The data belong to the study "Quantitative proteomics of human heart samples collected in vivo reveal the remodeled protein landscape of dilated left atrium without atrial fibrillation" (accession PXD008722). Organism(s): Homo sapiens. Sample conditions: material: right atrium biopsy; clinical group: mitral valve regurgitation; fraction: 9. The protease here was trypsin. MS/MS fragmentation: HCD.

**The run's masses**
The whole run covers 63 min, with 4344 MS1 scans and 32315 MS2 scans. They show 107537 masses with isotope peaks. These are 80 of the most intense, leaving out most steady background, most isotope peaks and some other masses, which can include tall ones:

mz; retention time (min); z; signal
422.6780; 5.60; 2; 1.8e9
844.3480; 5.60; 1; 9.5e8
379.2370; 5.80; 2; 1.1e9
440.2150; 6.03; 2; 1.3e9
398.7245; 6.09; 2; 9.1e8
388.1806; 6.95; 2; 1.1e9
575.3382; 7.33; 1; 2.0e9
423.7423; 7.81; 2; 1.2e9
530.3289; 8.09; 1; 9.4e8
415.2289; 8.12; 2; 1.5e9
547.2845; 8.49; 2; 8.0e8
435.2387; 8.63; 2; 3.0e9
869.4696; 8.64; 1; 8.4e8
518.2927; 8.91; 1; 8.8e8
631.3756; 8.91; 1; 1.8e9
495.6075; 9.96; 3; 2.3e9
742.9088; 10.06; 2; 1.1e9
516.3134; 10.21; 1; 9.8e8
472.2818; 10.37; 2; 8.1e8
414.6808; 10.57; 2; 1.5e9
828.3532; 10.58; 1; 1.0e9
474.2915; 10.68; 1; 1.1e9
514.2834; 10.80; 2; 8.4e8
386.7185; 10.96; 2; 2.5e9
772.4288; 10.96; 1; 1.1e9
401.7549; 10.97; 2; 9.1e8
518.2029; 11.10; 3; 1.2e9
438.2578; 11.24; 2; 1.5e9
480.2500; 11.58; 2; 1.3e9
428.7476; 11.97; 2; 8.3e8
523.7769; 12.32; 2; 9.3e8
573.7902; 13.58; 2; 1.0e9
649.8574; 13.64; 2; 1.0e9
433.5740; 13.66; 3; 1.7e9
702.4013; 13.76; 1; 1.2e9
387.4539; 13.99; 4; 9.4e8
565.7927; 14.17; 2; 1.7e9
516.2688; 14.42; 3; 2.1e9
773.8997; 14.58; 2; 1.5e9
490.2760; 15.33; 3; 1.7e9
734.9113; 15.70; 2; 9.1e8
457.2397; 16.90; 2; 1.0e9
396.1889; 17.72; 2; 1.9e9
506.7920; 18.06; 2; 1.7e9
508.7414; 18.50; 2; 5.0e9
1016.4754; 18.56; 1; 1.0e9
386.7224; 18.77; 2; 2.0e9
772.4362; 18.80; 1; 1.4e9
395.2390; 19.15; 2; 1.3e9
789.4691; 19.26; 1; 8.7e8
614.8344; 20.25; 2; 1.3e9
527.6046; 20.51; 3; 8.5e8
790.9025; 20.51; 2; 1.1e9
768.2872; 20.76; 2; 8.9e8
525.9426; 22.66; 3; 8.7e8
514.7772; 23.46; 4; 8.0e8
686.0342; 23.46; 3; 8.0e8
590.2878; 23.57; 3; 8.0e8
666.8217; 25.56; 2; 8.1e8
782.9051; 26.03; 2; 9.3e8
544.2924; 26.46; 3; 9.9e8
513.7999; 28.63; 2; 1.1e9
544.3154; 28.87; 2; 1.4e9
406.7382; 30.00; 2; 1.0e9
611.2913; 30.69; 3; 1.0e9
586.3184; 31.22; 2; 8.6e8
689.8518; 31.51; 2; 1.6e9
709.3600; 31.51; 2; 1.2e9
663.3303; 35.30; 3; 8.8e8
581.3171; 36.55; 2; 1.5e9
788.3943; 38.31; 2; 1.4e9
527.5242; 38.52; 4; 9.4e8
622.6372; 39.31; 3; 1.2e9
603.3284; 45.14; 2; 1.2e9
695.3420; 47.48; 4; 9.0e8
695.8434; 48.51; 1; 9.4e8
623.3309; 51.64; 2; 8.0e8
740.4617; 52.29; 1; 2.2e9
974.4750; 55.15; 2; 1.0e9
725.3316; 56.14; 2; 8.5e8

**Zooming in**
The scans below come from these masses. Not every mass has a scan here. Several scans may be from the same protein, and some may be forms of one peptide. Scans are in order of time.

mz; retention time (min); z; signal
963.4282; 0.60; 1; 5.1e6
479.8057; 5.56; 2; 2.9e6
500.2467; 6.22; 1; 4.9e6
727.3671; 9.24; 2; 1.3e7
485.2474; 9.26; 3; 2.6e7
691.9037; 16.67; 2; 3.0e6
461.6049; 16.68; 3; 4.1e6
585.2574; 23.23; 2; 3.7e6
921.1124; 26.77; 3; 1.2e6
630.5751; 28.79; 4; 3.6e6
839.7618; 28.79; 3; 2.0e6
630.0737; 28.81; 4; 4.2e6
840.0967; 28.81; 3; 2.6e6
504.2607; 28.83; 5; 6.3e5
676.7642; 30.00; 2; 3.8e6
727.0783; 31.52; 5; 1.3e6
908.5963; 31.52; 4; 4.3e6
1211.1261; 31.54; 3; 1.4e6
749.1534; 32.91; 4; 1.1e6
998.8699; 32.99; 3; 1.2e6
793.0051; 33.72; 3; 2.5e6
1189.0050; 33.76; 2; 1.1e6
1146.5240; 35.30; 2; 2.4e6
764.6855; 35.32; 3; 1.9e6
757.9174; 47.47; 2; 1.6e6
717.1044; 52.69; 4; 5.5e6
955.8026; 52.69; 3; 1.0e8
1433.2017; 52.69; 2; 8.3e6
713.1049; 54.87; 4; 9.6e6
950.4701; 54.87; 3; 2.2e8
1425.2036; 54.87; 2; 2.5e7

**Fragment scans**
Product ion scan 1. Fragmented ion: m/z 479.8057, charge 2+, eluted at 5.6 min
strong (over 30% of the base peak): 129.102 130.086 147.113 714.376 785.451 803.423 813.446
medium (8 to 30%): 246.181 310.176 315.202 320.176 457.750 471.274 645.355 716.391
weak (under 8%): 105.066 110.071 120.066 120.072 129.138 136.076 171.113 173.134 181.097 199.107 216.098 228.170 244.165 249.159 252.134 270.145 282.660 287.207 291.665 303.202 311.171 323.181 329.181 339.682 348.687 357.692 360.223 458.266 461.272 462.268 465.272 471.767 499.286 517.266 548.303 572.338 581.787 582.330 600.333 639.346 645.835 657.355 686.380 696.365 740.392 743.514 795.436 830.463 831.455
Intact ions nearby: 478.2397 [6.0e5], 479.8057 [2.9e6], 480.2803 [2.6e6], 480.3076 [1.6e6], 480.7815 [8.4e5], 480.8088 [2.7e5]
Labelled peaks:
147.113 y1 +K
743.514 y6
216.098 b2 +SQ
329.181 b3 +L
129.102 y1-H2O
130.086 y1-NH3
311.171 b3-H2O
Peptide candidates:
1. SQLKNIKK [35%]
2. another sequence or form [65%]
From: Asparagine--tRNA ligase, cytoplasmic (NARS1, O43776), if the peptide is right

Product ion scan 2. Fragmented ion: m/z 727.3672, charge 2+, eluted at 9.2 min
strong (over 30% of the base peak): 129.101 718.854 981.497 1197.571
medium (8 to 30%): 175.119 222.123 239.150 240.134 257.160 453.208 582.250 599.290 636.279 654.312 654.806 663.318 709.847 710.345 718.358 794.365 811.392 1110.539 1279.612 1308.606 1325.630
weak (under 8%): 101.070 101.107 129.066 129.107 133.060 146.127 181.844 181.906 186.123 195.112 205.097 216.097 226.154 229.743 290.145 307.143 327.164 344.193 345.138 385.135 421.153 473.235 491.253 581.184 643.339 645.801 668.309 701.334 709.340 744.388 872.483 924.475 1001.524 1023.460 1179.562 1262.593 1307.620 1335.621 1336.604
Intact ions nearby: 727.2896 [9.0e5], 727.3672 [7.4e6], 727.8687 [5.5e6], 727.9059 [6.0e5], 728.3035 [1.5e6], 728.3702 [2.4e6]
Labelled peaks:
175.119 y1 +R
290.145 y2 +D
453.208 y3 +Y
582.250 y4 +E
710.345 y5 +K
811.392 y6 +T
924.475 y7 +L
981.497 y8 +G
491.253 y8++
1110.539 y9 +E
1197.571 y10 +S
599.290 y10++
1325.630 y11 +Q
663.318 y11++
257.160 b2 +KQ
344.193 b3 +S
473.235 b4 +E
643.339 b6 +GL
744.388 b7 +T
872.483 b8 +K
1001.524 b9 +E
1279.612 b11 +YD
794.365 y6-NH3
1179.562 y10-H2O
1307.620 y11-H2O
1308.606 y11-NH3
654.312 y11-H2O++
654.806 y11-NH3++
239.150 b2-H2O
240.134 b2-NH3
327.164 b3-NH3
1262.593 b11-NH3
101.107 a1
718.358 precursor-H2O++
718.854 precursor-NH3++
216.097 QS internal
345.138 QSE internal
101.070 immonium Q
Peptide candidates:
1. KQSEGLTKEYDR [99%]
From: B-cell receptor-associated protein 31 (BCAP31, P51572)

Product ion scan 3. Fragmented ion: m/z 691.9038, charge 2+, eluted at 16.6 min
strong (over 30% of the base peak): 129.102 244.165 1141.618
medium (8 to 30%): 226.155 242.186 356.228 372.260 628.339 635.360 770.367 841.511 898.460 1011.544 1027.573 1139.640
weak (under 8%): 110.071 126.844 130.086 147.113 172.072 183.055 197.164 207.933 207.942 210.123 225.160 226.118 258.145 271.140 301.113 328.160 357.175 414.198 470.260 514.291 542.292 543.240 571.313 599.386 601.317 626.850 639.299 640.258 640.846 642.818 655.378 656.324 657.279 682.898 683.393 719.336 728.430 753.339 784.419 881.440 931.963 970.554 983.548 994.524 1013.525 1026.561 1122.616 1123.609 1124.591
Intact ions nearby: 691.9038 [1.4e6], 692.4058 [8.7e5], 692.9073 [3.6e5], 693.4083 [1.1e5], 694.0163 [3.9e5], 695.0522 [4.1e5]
Labelled peaks:
147.113 y1 +K
244.165 y2 +P
372.260 y3 +K
599.386 y5 +NI
728.430 y6 +E
841.511 y7 +L
970.554 y8 +E
1027.573 y9 +G
514.291 y9++
1141.618 y10 +N
571.313 y10++
635.360 y11++ +K
242.186 b2 +LK
356.228 b3 +N
542.292 b5 +GE
655.378 b6 +L
784.419 b7 +E
898.460 b8 +N
1011.544 b9 +I
1139.640 b10 +K
129.102 y1-H2O
130.086 y1-NH3
226.155 y2-H2O
1123.609 y10-H2O
1124.591 y10-NH3
626.850 y11-NH3++
225.160 b2-NH3
881.440 b8-NH3
994.524 b9-NH3
1122.616 b10-NH3
983.548 a9
682.898 precursor-H2O++
683.393 precursor-NH3++
172.072 NG internal
301.113 NGE internal
357.175 LEN internal
414.198 NGEL internal
470.260 LENI internal
Peptide candidates:
1. LKNGELENIKPK [99%]
From: Platelet-activating factor acetylhydrolase IB subunit alpha2 (PAFAH1B2, P68402)

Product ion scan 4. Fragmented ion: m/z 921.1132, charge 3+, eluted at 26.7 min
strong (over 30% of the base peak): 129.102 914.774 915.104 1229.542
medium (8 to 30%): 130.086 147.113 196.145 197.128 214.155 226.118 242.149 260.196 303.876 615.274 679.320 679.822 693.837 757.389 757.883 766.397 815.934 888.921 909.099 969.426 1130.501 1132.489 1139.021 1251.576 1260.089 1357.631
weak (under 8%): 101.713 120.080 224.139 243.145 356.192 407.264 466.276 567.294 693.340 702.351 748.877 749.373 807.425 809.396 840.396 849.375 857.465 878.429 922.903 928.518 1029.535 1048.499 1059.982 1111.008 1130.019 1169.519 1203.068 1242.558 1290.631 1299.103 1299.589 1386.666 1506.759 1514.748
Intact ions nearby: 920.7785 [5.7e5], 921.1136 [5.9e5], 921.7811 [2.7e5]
Labelled peaks:
147.113 y1 +K
260.196 y2 +L
407.264 y3 +F
567.294 y4 +C(cam)
809.396 y6 +QN
969.426 y7 +C(cam)
1132.489 y8 +Y
1229.542 y9 +P
615.274 y9++
1357.631 y10 +K
679.320 y10++
1059.982 y16++
1139.021 y18++ +GT
1203.068 y19++ +K
1260.089 y20++ +N
840.396 y20+++
242.149 b2 +QL
356.192 b3 +N
702.351 b12++
766.397 b13++ +K
129.102 y1-H2O
130.086 y1-NH3
849.375 y13-NH3++
1130.019 y18-H2O++
1130.501 y18-NH3++
1251.576 y20-NH3++
224.139 b2-H2O
466.276 b4-H2O
1029.535 b9-NH3
1386.666 b12-NH3
693.340 b12-H2O++
693.837 b12-NH3++
1514.748 b13-NH3
757.389 b13-H2O++
757.883 b13-NH3++
1242.558 b20-NH3++
1299.103 b21-NH3++
214.155 a2
914.774 precursor-H2O+++
915.104 precursor-NH3+++
243.145 NK internal
120.080 immonium F
679.822 y10++ iso1
Peptide candidates:
1. QLNKGTFKEQNDKPYC(cam)QNC(cam)FLK with an M+1 precursor [99%]
From: Paxillin (PXN, P49023)

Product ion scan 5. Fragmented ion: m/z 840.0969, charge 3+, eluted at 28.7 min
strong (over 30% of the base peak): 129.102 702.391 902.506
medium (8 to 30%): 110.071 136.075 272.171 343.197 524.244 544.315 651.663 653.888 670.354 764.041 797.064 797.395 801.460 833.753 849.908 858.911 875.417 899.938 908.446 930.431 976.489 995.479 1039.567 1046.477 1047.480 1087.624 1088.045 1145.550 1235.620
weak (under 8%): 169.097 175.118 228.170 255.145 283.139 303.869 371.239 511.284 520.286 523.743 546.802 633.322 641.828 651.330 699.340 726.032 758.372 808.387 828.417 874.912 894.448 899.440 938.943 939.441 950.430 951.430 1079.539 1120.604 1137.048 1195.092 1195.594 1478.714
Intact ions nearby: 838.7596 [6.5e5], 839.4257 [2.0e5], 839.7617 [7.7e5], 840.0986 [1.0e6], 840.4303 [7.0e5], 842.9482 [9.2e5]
Labelled peaks:
175.118 y1 +R
272.171 y2 +P
371.239 y3 +V
702.391 y6 +PAY
801.460 y7 +V
902.506 y8 +T
1039.567 y9 +H
520.286 y9++
641.828 y11++ +QD
699.340 y12++ +D
874.912 y15++ +STY
938.943 y16++ +Q
995.479 y17++ +I
1088.045 y19++ +GK
1145.550 y20++ +N(deam)
764.041 y20+++
1195.092 y21++ +V
797.064 y21+++
228.170 b2 +KV
343.197 b3 +N(deam)
1120.604 b10
1235.620 b11 +D
1478.714 b13 +QD
808.387 b14++ +H
858.911 b15++ +T
908.446 b16++ +V
255.145 y2-NH3
633.322 y11-NH3++
930.431 y16-NH3++
1079.539 y19-NH3++
1137.048 y20-NH3++
511.284 b5-NH3
849.908 b15-H2O++
899.440 b16-H2O++
899.938 b16-NH3++
833.753 precursor-H2O+++
169.097 PA internal
110.071 immonium H
136.075 immonium Y
797.395 y21+++ iso1
875.417 y15++ iso1
939.441 y16++ iso1
1195.594 y21++ iso1
Peptide candidates:
1. KVN(deam)GKIQSTYDQDHTVPAYVPR with an M+1 precursor [90%]
From: Target of Nesh-SH3 (ABI3BP, Q7Z7G0)

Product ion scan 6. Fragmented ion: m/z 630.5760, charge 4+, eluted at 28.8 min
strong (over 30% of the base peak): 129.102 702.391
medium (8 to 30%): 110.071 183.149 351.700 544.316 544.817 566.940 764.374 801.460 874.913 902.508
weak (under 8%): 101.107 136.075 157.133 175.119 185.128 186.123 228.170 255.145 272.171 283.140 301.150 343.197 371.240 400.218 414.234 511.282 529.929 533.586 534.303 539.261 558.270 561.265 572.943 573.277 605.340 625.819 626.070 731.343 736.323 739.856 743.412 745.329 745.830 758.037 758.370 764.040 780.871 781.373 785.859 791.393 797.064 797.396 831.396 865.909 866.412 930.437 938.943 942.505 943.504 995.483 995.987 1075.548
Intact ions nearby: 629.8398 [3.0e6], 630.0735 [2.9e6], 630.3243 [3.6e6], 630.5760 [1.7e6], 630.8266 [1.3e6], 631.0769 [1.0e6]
Labelled peaks:
175.119 y1 +R
272.171 y2 +P
371.240 y3 +V
186.123 y3++
534.303 y4 +Y
605.340 y5 +A
702.391 y6 +P
351.700 y6++
801.460 y7 +V
902.508 y8 +T
780.871 y13++
831.396 y14++ +T
874.913 y15++ +S
938.943 y16++ +Q
995.483 y17++ +I
764.040 y20+++ +N(deam)GK
797.064 y21+++ +V
228.170 b2 +KV
343.197 b3 +N(deam)
400.218 b4 +G
739.856 b13++
539.261 b14+++ +H
572.943 b15+++ +T
255.145 y2-NH3
865.909 y15-H2O++
930.437 y16-NH3++
511.282 b5-NH3
731.343 b13-NH3++
101.107 a1
625.819 precursor-NH3++++
301.150 N(deam)GK internal
414.234 N(deam)GKI internal
110.071 immonium H
136.075 immonium Y
573.277 b15+++ iso1
626.070 precursor-NH3++++ iso1
764.374 y20+++ iso1
781.373 y13++ iso1
797.396 y21+++ iso1
866.412 y15-H2O++ iso1
995.987 y17++ iso1
Peptide candidates:
1. KVN(deam)GKIQSTYDQDHTVPAYVPR with an M+2 precursor [90%]
From: Target of Nesh-SH3 (ABI3BP, Q7Z7G0)

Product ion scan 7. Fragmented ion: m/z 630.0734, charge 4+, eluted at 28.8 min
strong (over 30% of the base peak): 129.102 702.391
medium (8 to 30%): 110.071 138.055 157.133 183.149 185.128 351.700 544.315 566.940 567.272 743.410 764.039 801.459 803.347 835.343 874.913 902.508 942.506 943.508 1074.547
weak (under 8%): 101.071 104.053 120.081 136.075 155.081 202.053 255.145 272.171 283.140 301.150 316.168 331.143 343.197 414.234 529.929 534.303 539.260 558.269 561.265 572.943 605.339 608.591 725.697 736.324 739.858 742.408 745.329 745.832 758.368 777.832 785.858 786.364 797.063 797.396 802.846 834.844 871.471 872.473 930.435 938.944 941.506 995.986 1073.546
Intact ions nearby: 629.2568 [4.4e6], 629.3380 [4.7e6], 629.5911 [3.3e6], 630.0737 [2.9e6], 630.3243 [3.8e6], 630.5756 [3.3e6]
Labelled peaks:
272.171 y2 +PR
534.303 y4 +YV
605.339 y5 +A
702.391 y6 +P
351.700 y6++
801.459 y7 +V
902.508 y8 +T
874.913 y15++
938.944 y16++ +Q
725.697 y19+++ +GKI
764.039 y20+++ +N(deam)
797.063 y21+++ +V
343.197 b3 +KVN(deam)
739.858 b13++
539.260 b14+++ +H
572.943 b15+++ +T
255.145 y2-NH3
930.435 y16-NH3++
301.150 N(deam)GK internal
414.234 N(deam)GKI internal
101.071 immonium Q
110.071 immonium H
136.075 immonium Y
797.396 y21+++ iso1
Peptide candidates:
1. KVN(deam)GKIQSTYDQDHTVPAYVPR [95%]
From: Target of Nesh-SH3 (ABI3BP, Q7Z7G0)

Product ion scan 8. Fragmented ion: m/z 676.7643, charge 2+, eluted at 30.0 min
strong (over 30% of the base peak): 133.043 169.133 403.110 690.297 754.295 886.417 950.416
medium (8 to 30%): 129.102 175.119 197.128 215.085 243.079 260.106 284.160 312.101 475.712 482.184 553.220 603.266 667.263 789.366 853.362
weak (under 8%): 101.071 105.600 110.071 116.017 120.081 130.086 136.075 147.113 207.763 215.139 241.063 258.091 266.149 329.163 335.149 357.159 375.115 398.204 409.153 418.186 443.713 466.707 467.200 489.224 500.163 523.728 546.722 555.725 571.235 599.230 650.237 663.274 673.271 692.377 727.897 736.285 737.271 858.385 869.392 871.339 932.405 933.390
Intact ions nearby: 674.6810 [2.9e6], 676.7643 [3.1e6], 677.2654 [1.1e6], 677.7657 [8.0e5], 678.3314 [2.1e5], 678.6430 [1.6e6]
Labelled peaks:
175.119 y1 +R
335.149 y2 +C(cam)
482.184 y3 +M(ox)
553.220 y4 +A
667.263 y5 +N
754.295 y6 +S
853.362 y7 +V
950.416 y8 +P
475.712 y8++
555.725 y9++ +C(cam)
243.079 b2 +C(pyrocam)V
403.110 b3 +C(cam)
500.163 b4 +P
599.230 b5 +V
871.339 b8 +SNA
418.186 y3-CH4SO
489.224 y4-CH4SO
603.266 y5-CH4SO
650.237 y5-NH3
690.297 y6-CH4SO
736.285 y6-H2O
737.271 y6-NH3
789.366 y7-CH4SO
886.417 y8-CH4SO
932.405 y8-H2O
933.390 y8-NH3
443.713 y8-CH4SO++
466.707 y8-H2O++
467.200 y8-NH3++
523.728 y9-CH4SO++
546.722 y9-H2O++
116.017 a1
215.085 a2
375.115 a3
571.235 a5
169.133 PV-CO internal
197.128 PV internal
258.091 C(cam)P internal
260.106 VC(cam) internal
266.149 PVS-H2O internal
284.160 PVS internal
357.159 VC(cam)P internal
398.204 PVSN internal
133.043 immonium C(cam)
Peptide candidates:
1. C(pyrocam)VC(cam)PVSNAM(ox)C(cam)R [75%]
2. another sequence or form [25%]
From: EGF-containing fibulin-like extracellular matrix protein 1 (EFEMP1, Q12805), if the peptide is right

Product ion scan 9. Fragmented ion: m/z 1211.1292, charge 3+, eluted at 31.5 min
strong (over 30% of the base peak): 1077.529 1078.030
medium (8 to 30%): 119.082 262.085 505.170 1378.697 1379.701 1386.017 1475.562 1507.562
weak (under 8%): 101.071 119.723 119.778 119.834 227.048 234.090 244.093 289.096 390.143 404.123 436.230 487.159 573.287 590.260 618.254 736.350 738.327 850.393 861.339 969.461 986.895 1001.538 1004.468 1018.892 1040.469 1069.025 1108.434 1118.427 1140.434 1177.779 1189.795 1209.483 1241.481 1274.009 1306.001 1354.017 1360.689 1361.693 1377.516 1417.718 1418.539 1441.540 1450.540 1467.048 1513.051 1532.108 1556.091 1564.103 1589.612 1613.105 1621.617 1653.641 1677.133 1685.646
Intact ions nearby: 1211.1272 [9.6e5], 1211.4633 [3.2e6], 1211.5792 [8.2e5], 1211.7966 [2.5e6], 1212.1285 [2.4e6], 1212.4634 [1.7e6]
Labelled peaks:
436.230 y4
573.287 y5 +H
736.350 y6 +Y
850.393 y7 +N
1040.469 y8 +W(kyn)
1018.892 y15++
1140.434 y17++ +NE
1241.481 y19++ +TT
1306.001 y20++ +E
1386.017 y21++ +C(cam)
1450.540 y22++ +E
1507.562 y23++ +N
1564.103 y24++ +I
1621.617 y25++ +D
1685.646 y26++ +Q
262.085 b2 +TC(cam)
390.143 b3 +Q
505.170 b4 +D
618.254 b5 +I
861.339 b7 +NE
986.895 y15-CH4SO++
1108.434 y17-CH4SO++
1209.483 y19-CH4SO++
1274.009 y20-CH4SO++
1354.017 y21-CH4SO++
1377.516 y21-NH3++
1418.539 y22-CH4SO++
1441.540 y22-H2O++
1475.562 y23-CH4SO++
1532.108 y24-CH4SO++
1589.612 y25-CH4SO++
1613.105 y25-NH3++
1653.641 y26-CH4SO++
1677.133 y26-NH3++
487.159 b4-H2O
234.090 a2
590.260 a5
1189.795 precursor-CH4SO+++
404.123 C(cam)QD internal
101.071 immonium Q
Peptide candidates:
1. TC(cam)QDINEC(cam)ETTNEC(cam)REDEM(ox)C(cam)W(kyn)NYHGGFR [90%]
From: EGF-containing fibulin-like extracellular matrix protein 1 (EFEMP1, Q12805)

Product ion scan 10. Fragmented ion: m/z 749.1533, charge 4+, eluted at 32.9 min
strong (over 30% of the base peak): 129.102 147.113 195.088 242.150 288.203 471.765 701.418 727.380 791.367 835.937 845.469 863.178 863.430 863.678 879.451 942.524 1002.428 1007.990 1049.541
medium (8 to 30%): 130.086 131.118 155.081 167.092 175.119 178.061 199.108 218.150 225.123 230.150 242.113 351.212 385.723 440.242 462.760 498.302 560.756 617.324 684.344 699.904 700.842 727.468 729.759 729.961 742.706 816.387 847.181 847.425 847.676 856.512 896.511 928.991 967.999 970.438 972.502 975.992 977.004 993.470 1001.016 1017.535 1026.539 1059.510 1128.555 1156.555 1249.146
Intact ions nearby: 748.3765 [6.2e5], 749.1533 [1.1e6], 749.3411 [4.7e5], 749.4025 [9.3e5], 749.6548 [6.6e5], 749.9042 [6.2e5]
Labelled peaks:
147.113 y1 +K
218.150 y2 +A
701.418 y7
351.212 y7++
845.469 y9 +GS
942.524 y10 +P
471.765 y10++
835.937 y17++
879.451 y18++ +S
928.991 y19++ +V
972.502 y20++ +S
1001.016 y21++ +G
1049.541 y22++ +P
242.150 b2 +LQ
498.302 b4 +KQ
896.511 b8
977.004 b19++
1026.539 b20++ +V
129.102 y1-H2O
130.086 y1-NH3
385.723 y8-H2O++
462.760 y10-H2O++
225.123 b2-NH3
967.999 b19-H2O++
1017.535 b20-H2O++
155.081 PG internal
242.113 SPG internal
Peptide candidates:
1. LQKQPLTSPGSVSPSRDSSVPGSPSSIVAK [90%]
From: Dematin (DMTN, Q08495)

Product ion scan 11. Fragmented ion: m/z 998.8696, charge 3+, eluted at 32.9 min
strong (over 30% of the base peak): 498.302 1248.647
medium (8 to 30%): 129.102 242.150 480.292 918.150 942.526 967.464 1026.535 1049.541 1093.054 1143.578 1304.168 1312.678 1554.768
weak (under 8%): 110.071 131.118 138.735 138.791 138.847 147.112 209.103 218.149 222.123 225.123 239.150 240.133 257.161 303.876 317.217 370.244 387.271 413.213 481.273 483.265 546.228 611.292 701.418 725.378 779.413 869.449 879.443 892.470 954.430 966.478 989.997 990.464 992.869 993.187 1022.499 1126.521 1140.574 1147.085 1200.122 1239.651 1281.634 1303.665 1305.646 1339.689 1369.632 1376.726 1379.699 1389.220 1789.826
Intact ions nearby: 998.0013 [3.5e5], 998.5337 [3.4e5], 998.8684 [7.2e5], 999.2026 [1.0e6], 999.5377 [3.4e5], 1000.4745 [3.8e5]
Labelled peaks:
147.112 y1 +K
218.149 y2 +A
317.217 y3 +V
701.418 y7
942.526 y10 +PGS
1049.541 y22++
1093.054 y23++ +S
1143.578 y24++ +T
1200.122 y25++ +L
1248.647 y26++ +P
1312.678 y27++ +Q
1376.726 y28++ +K
918.150 y28+++
242.150 b2 +LQ
370.244 b3 +K
498.302 b4 +Q
1026.535 b20++
1147.085 b23++ +PGS
129.102 y1-H2O
1239.651 y26-H2O++
1303.665 y27-H2O++
1304.168 y27-NH3++
225.123 b2-NH3
480.292 b4-H2O
481.273 b4-NH3
257.161 QK internal
Peptide candidates:
1. LQKQPLTSPGSVSPSRDSSVPGSPSSIVAK with an M+1 precursor [90%]
From: Dematin (DMTN, Q08495)

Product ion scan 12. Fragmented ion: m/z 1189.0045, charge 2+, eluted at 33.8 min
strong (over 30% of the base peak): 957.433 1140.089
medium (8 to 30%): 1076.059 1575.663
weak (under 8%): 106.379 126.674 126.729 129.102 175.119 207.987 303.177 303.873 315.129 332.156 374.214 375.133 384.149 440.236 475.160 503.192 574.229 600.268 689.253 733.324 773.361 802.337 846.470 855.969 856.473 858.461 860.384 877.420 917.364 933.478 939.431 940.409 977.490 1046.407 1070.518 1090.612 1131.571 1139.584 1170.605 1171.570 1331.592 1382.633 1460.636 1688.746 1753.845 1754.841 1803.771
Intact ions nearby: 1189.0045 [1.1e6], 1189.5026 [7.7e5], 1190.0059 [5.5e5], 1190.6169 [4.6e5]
Labelled peaks:
175.119 y1 +R
303.177 y2 +Q
440.236 y3 +H
600.268 y4 +C(cam)
860.384 y6 +PY
957.433 y7 +P
1070.518 y8 +I
1171.570 y9 +T
1331.592 y10 +C(cam)
1460.636 y11 +E
1575.663 y12 +D
1688.746 y13 +I
1803.771 y14 +D
315.129 b3 +GEQ
475.160 b4 +C(cam)
574.229 b5 +V
689.253 b6 +D
802.337 b7 +I
917.364 b8 +D
1046.407 b9 +E
940.409 y7-NH3
375.133 C(cam)VD internal
503.192 QC(cam)VD internal
Peptide candidates:
1. GEQC(cam)VDIDEC(cam)TIPPYC(cam)HQR [99%]
From: EGF-containing fibulin-like extracellular matrix protein 1 (EFEMP1, Q12805)

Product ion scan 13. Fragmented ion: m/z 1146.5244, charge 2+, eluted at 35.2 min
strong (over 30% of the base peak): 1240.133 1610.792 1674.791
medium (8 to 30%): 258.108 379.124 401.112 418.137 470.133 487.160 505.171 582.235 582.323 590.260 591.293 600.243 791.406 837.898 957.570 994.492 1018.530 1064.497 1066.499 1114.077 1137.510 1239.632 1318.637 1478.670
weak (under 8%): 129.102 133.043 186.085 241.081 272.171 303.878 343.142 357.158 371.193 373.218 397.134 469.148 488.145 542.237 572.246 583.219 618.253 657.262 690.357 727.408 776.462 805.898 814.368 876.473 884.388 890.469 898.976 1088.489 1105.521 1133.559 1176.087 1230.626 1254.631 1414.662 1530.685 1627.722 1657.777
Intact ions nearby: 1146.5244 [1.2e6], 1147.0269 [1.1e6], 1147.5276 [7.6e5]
Labelled peaks:
272.171 y2 +PR
373.218 y3 +T
591.293 y5 +AM(ox)
690.357 y6 +V
791.406 y7 +T
890.469 y8 +V
1018.530 y9 +Q
1133.559 y10 +D
1318.637 y12 +GQ
1478.670 y13 +C(cam)
1674.791 y15 +PV
837.898 y15++
258.108 b2 +QE
418.137 b3 +C(cam)
505.171 b4 +S
618.253 b5 +I
814.368 b7 +PV
727.408 y7-CH4SO
1254.631 y12-CH4SO
1414.662 y13-CH4SO
1610.792 y15-CH4SO
805.898 y15-CH4SO++
241.081 b2-NH3
401.112 b3-NH3
487.160 b4-H2O
488.145 b4-NH3
600.243 b5-H2O
590.260 a5
1137.510 precursor-H2O++
357.158 PVC(cam) internal
542.237 PVC(cam)GQ internal
657.262 PVC(cam)GQD internal
133.043 immonium C(cam)
Peptide candidates:
1. QEC(cam)SIPVC(cam)GQDQVTVAM(ox)TPR [99%]
From: Prothrombin (F2, P00734)

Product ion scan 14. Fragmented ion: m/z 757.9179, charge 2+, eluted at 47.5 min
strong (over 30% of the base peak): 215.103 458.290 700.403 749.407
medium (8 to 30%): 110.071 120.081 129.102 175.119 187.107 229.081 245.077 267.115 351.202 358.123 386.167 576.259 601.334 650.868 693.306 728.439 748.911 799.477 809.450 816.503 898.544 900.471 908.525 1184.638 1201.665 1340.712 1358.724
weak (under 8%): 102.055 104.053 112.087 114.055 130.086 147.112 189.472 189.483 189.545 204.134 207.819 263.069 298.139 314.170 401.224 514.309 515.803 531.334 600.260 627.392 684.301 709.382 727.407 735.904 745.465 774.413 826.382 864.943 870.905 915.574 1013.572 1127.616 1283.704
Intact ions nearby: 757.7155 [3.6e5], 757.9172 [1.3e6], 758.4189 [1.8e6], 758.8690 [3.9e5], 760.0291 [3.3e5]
Labelled peaks:
175.119 y1 +R
531.334 y4 +LSR
745.465 y6 +TI
816.503 y7 +A
915.574 y8 +V
458.290 y8++
515.803 y9++ +D
1201.665 y11 +GN
601.334 y11++
650.868 y12++ +V
700.403 y13++ +V
215.103 b2 +DV
314.170 b3 +V
600.260 b6 +GND
1340.712 b13
401.224 y3-NH3
514.309 y4-NH3
627.392 y5-NH3
728.439 y6-NH3
799.477 y7-NH3
898.544 y8-NH3
1013.572 y9-NH3
1127.616 y10-NH3
1283.704 y12-NH3
187.107 a2
748.911 precursor-H2O++
749.407 precursor-NH3++
386.167 VGND internal
112.087 immonium R-NH3
Peptide candidates:
1. DVVGNDVATILSRR [99%]
From: Actin-binding protein WASF2 (WASF2, Q9Y6W5)

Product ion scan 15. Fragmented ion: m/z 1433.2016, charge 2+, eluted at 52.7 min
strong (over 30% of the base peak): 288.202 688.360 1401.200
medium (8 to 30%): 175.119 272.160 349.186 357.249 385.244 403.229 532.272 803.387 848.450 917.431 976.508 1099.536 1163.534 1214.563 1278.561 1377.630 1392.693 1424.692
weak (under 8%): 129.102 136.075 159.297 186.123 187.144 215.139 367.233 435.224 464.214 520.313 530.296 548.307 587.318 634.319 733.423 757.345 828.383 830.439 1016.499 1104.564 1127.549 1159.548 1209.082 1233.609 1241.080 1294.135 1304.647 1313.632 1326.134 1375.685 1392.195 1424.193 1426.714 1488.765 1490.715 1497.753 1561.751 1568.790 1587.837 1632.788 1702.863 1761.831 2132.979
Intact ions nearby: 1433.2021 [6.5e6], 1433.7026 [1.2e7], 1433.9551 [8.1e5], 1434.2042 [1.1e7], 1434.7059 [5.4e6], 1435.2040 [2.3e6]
Labelled peaks:
175.119 y1 +R
288.202 y2 +L
403.229 y3 +D
532.272 y4 +E
688.360 y6 +GV
803.387 y7 +D
917.431 y8 +N
1016.499 y9 +V
1163.534 y10 +M(ox)
1278.561 y11 +D
1377.630 y12 +V
1490.715 y13 +L
1561.751 y14 +A
1632.788 y15 +A
1761.831 y16 +E
2132.979 y19 +DQQ
1159.548 y21++ +GK
1241.080 y22++ +Y
1326.134 y24++ +GL
215.139 b2 +TL
272.160 b3 +G
385.244 b4 +L
548.307 b5 +Y
733.423 b7 +GK
848.450 b8 +D
976.508 b9 +Q
1104.564 b10 +Q
1233.609 b11 +E
1304.647 b12 +A
1375.685 b13 +A
1488.765 b14 +L
1587.837 b15 +V
1702.863 b16 +D
1099.536 y10-CH4SO
1214.563 y11-CH4SO
1313.632 y12-CH4SO
1426.714 y13-CH4SO
1497.753 y14-CH4SO
1568.790 y15-CH4SO
1127.549 y21-CH4SO++
1209.082 y22-CH4SO++
1294.135 y24-CH4SO++
367.233 b4-H2O
530.296 b5-H2O
587.318 b6-H2O
830.439 b8-H2O
187.144 a2
357.249 a4
520.313 a5
1401.200 precursor-CH4SO++
1424.193 precursor-H2O++
1424.692 precursor-NH3++
186.123 GK internal
349.186 YGK internal
464.214 YGKD internal
136.075 immonium Y
Peptide candidates:
1. TLGLYGKDQQEAALVDM(ox)VNDGVEDLR [99%]
From: Glutathione S-transferase P (GSTP1, P09211)

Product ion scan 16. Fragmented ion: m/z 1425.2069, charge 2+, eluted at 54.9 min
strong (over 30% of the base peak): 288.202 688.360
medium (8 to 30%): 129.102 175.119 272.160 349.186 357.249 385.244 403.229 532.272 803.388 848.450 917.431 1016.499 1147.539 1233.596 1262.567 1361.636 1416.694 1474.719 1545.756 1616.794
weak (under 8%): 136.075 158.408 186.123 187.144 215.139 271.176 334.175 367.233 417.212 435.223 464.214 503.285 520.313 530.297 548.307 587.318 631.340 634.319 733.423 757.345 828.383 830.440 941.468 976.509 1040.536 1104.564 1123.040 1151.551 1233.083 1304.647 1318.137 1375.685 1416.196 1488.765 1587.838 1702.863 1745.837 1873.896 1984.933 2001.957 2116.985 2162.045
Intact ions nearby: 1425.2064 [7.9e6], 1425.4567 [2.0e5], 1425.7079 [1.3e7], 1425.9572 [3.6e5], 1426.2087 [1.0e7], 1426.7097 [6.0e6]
Compared with scan 15, this peptide measures about 15.99 Da lighter. The peaks in common include that scan's y1, y2, y3, y4, y6, y7, y8 and y9. Shifted by that mass: scan 15's y10 to 1147.539, y11 to 1262.567, y12 to 1361.636, y13 to 1474.719, y14 to 1545.756.
Labelled peaks:
175.119 y1 +R
288.202 y2 +L
403.229 y3 +D
532.272 y4 +E
631.340 y5 +V
688.360 y6 +G
803.388 y7 +D
917.431 y8 +N
1016.499 y9 +V
1147.539 y10 +M
1262.567 y11 +D
1361.636 y12 +V
1474.719 y13 +L
1545.756 y14 +A
1616.794 y15 +A
1745.837 y16 +E
1873.896 y17 +Q
2001.957 y18 +Q
2116.985 y19 +D
1123.040 y20++ +K
1151.551 y21++ +G
1233.083 y22++ +Y
1318.137 y24++ +GL
215.139 b2 +TL
272.160 b3 +G
385.244 b4 +L
548.307 b5 +Y
733.423 b7 +GK
848.450 b8 +D
976.509 b9 +Q
1104.564 b10 +Q
1304.647 b12 +EA
1375.685 b13 +A
1488.765 b14 +L
1587.838 b15 +V
1702.863 b16 +D
2162.045 b20
271.176 y2-NH3
1984.933 y18-NH3
367.233 b4-H2O
530.297 b5-H2O
587.318 b6-H2O
830.440 b8-H2O
187.144 a2
357.249 a4
520.313 a5
1416.196 precursor-H2O++
1416.694 precursor-NH3++
186.123 GK internal
334.175 GLY internal
349.186 YGK internal
464.214 YGKD internal
136.075 immonium Y
Peptide candidates:
1. TLGLYGKDQQEAALVDMVNDGVEDLR [99%]
From: Glutathione S-transferase P (GSTP1, P09211)

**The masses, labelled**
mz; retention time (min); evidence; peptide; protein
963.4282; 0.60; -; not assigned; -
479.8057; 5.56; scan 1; SQLKNIKK (only a guess); NARS1, if the peptide is right
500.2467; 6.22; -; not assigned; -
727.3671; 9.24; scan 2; KQSEGLTKEYDR; BCAP31
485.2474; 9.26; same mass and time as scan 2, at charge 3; KQSEGLTKEYDR; BCAP31
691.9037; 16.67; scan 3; LKNGELENIKPK; PAFAH1B2
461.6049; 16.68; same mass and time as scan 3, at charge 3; LKNGELENIKPK; PAFAH1B2
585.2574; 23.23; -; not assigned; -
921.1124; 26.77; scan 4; QLNKGTFKEQNDKPYC(cam)QNC(cam)FLK with an M+1 precursor; PXN
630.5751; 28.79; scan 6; KVN(deam)GKIQSTYDQDHTVPAYVPR with an M+2 precursor; ABI3BP
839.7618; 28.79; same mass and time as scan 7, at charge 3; KVN(deam)GKIQSTYDQDHTVPAYVPR; ABI3BP
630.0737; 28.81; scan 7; KVN(deam)GKIQSTYDQDHTVPAYVPR; ABI3BP
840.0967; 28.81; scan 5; KVN(deam)GKIQSTYDQDHTVPAYVPR with an M+1 precursor; ABI3BP
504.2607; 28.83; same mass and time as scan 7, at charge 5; KVN(deam)GKIQSTYDQDHTVPAYVPR; ABI3BP
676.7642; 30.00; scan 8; C(pyrocam)VC(cam)PVSNAM(ox)C(cam)R (uncertain); EFEMP1, if the peptide is right
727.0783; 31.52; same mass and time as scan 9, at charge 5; TC(cam)QDINEC(cam)ETTNEC(cam)REDEM(ox)C(cam)W(kyn)NYHGGFR; EFEMP1
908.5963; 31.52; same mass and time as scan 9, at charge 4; TC(cam)QDINEC(cam)ETTNEC(cam)REDEM(ox)C(cam)W(kyn)NYHGGFR; EFEMP1
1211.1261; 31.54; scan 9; TC(cam)QDINEC(cam)ETTNEC(cam)REDEM(ox)C(cam)W(kyn)NYHGGFR; EFEMP1
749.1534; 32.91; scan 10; LQKQPLTSPGSVSPSRDSSVPGSPSSIVAK; DMTN
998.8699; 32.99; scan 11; LQKQPLTSPGSVSPSRDSSVPGSPSSIVAK with an M+1 precursor; DMTN
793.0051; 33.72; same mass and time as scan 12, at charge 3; GEQC(cam)VDIDEC(cam)TIPPYC(cam)HQR; EFEMP1
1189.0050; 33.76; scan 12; GEQC(cam)VDIDEC(cam)TIPPYC(cam)HQR; EFEMP1
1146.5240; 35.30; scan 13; QEC(cam)SIPVC(cam)GQDQVTVAM(ox)TPR; F2
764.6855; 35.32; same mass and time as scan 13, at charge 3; QEC(cam)SIPVC(cam)GQDQVTVAM(ox)TPR; F2
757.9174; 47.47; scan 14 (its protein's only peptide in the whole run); DVVGNDVATILSRR; WASF2 (rests on one peptide)
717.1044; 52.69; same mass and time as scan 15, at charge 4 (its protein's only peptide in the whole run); TLGLYGKDQQEAALVDM(ox)VNDGVEDLR; GSTP1 (rests on one peptide)
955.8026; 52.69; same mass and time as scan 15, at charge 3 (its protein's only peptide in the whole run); TLGLYGKDQQEAALVDM(ox)VNDGVEDLR; GSTP1 (rests on one peptide)
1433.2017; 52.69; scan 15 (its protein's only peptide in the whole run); TLGLYGKDQQEAALVDM(ox)VNDGVEDLR; GSTP1 (rests on one peptide)
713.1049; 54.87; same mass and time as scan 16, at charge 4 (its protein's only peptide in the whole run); TLGLYGKDQQEAALVDMVNDGVEDLR; GSTP1 (rests on one peptide)
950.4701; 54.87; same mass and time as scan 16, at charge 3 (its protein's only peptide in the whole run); TLGLYGKDQQEAALVDMVNDGVEDLR; GSTP1 (rests on one peptide)
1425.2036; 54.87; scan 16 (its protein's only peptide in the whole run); TLGLYGKDQQEAALVDMVNDGVEDLR; GSTP1 (rests on one peptide)

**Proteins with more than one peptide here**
- Scans 9 and 12: 2 peptides of EGF-containing fibulin-like extracellular matrix protein 1 (EFEMP1, Q12805). These scans cover residues 209-227 and 331-358 of its 493 residues. Scan 8 may belong here too.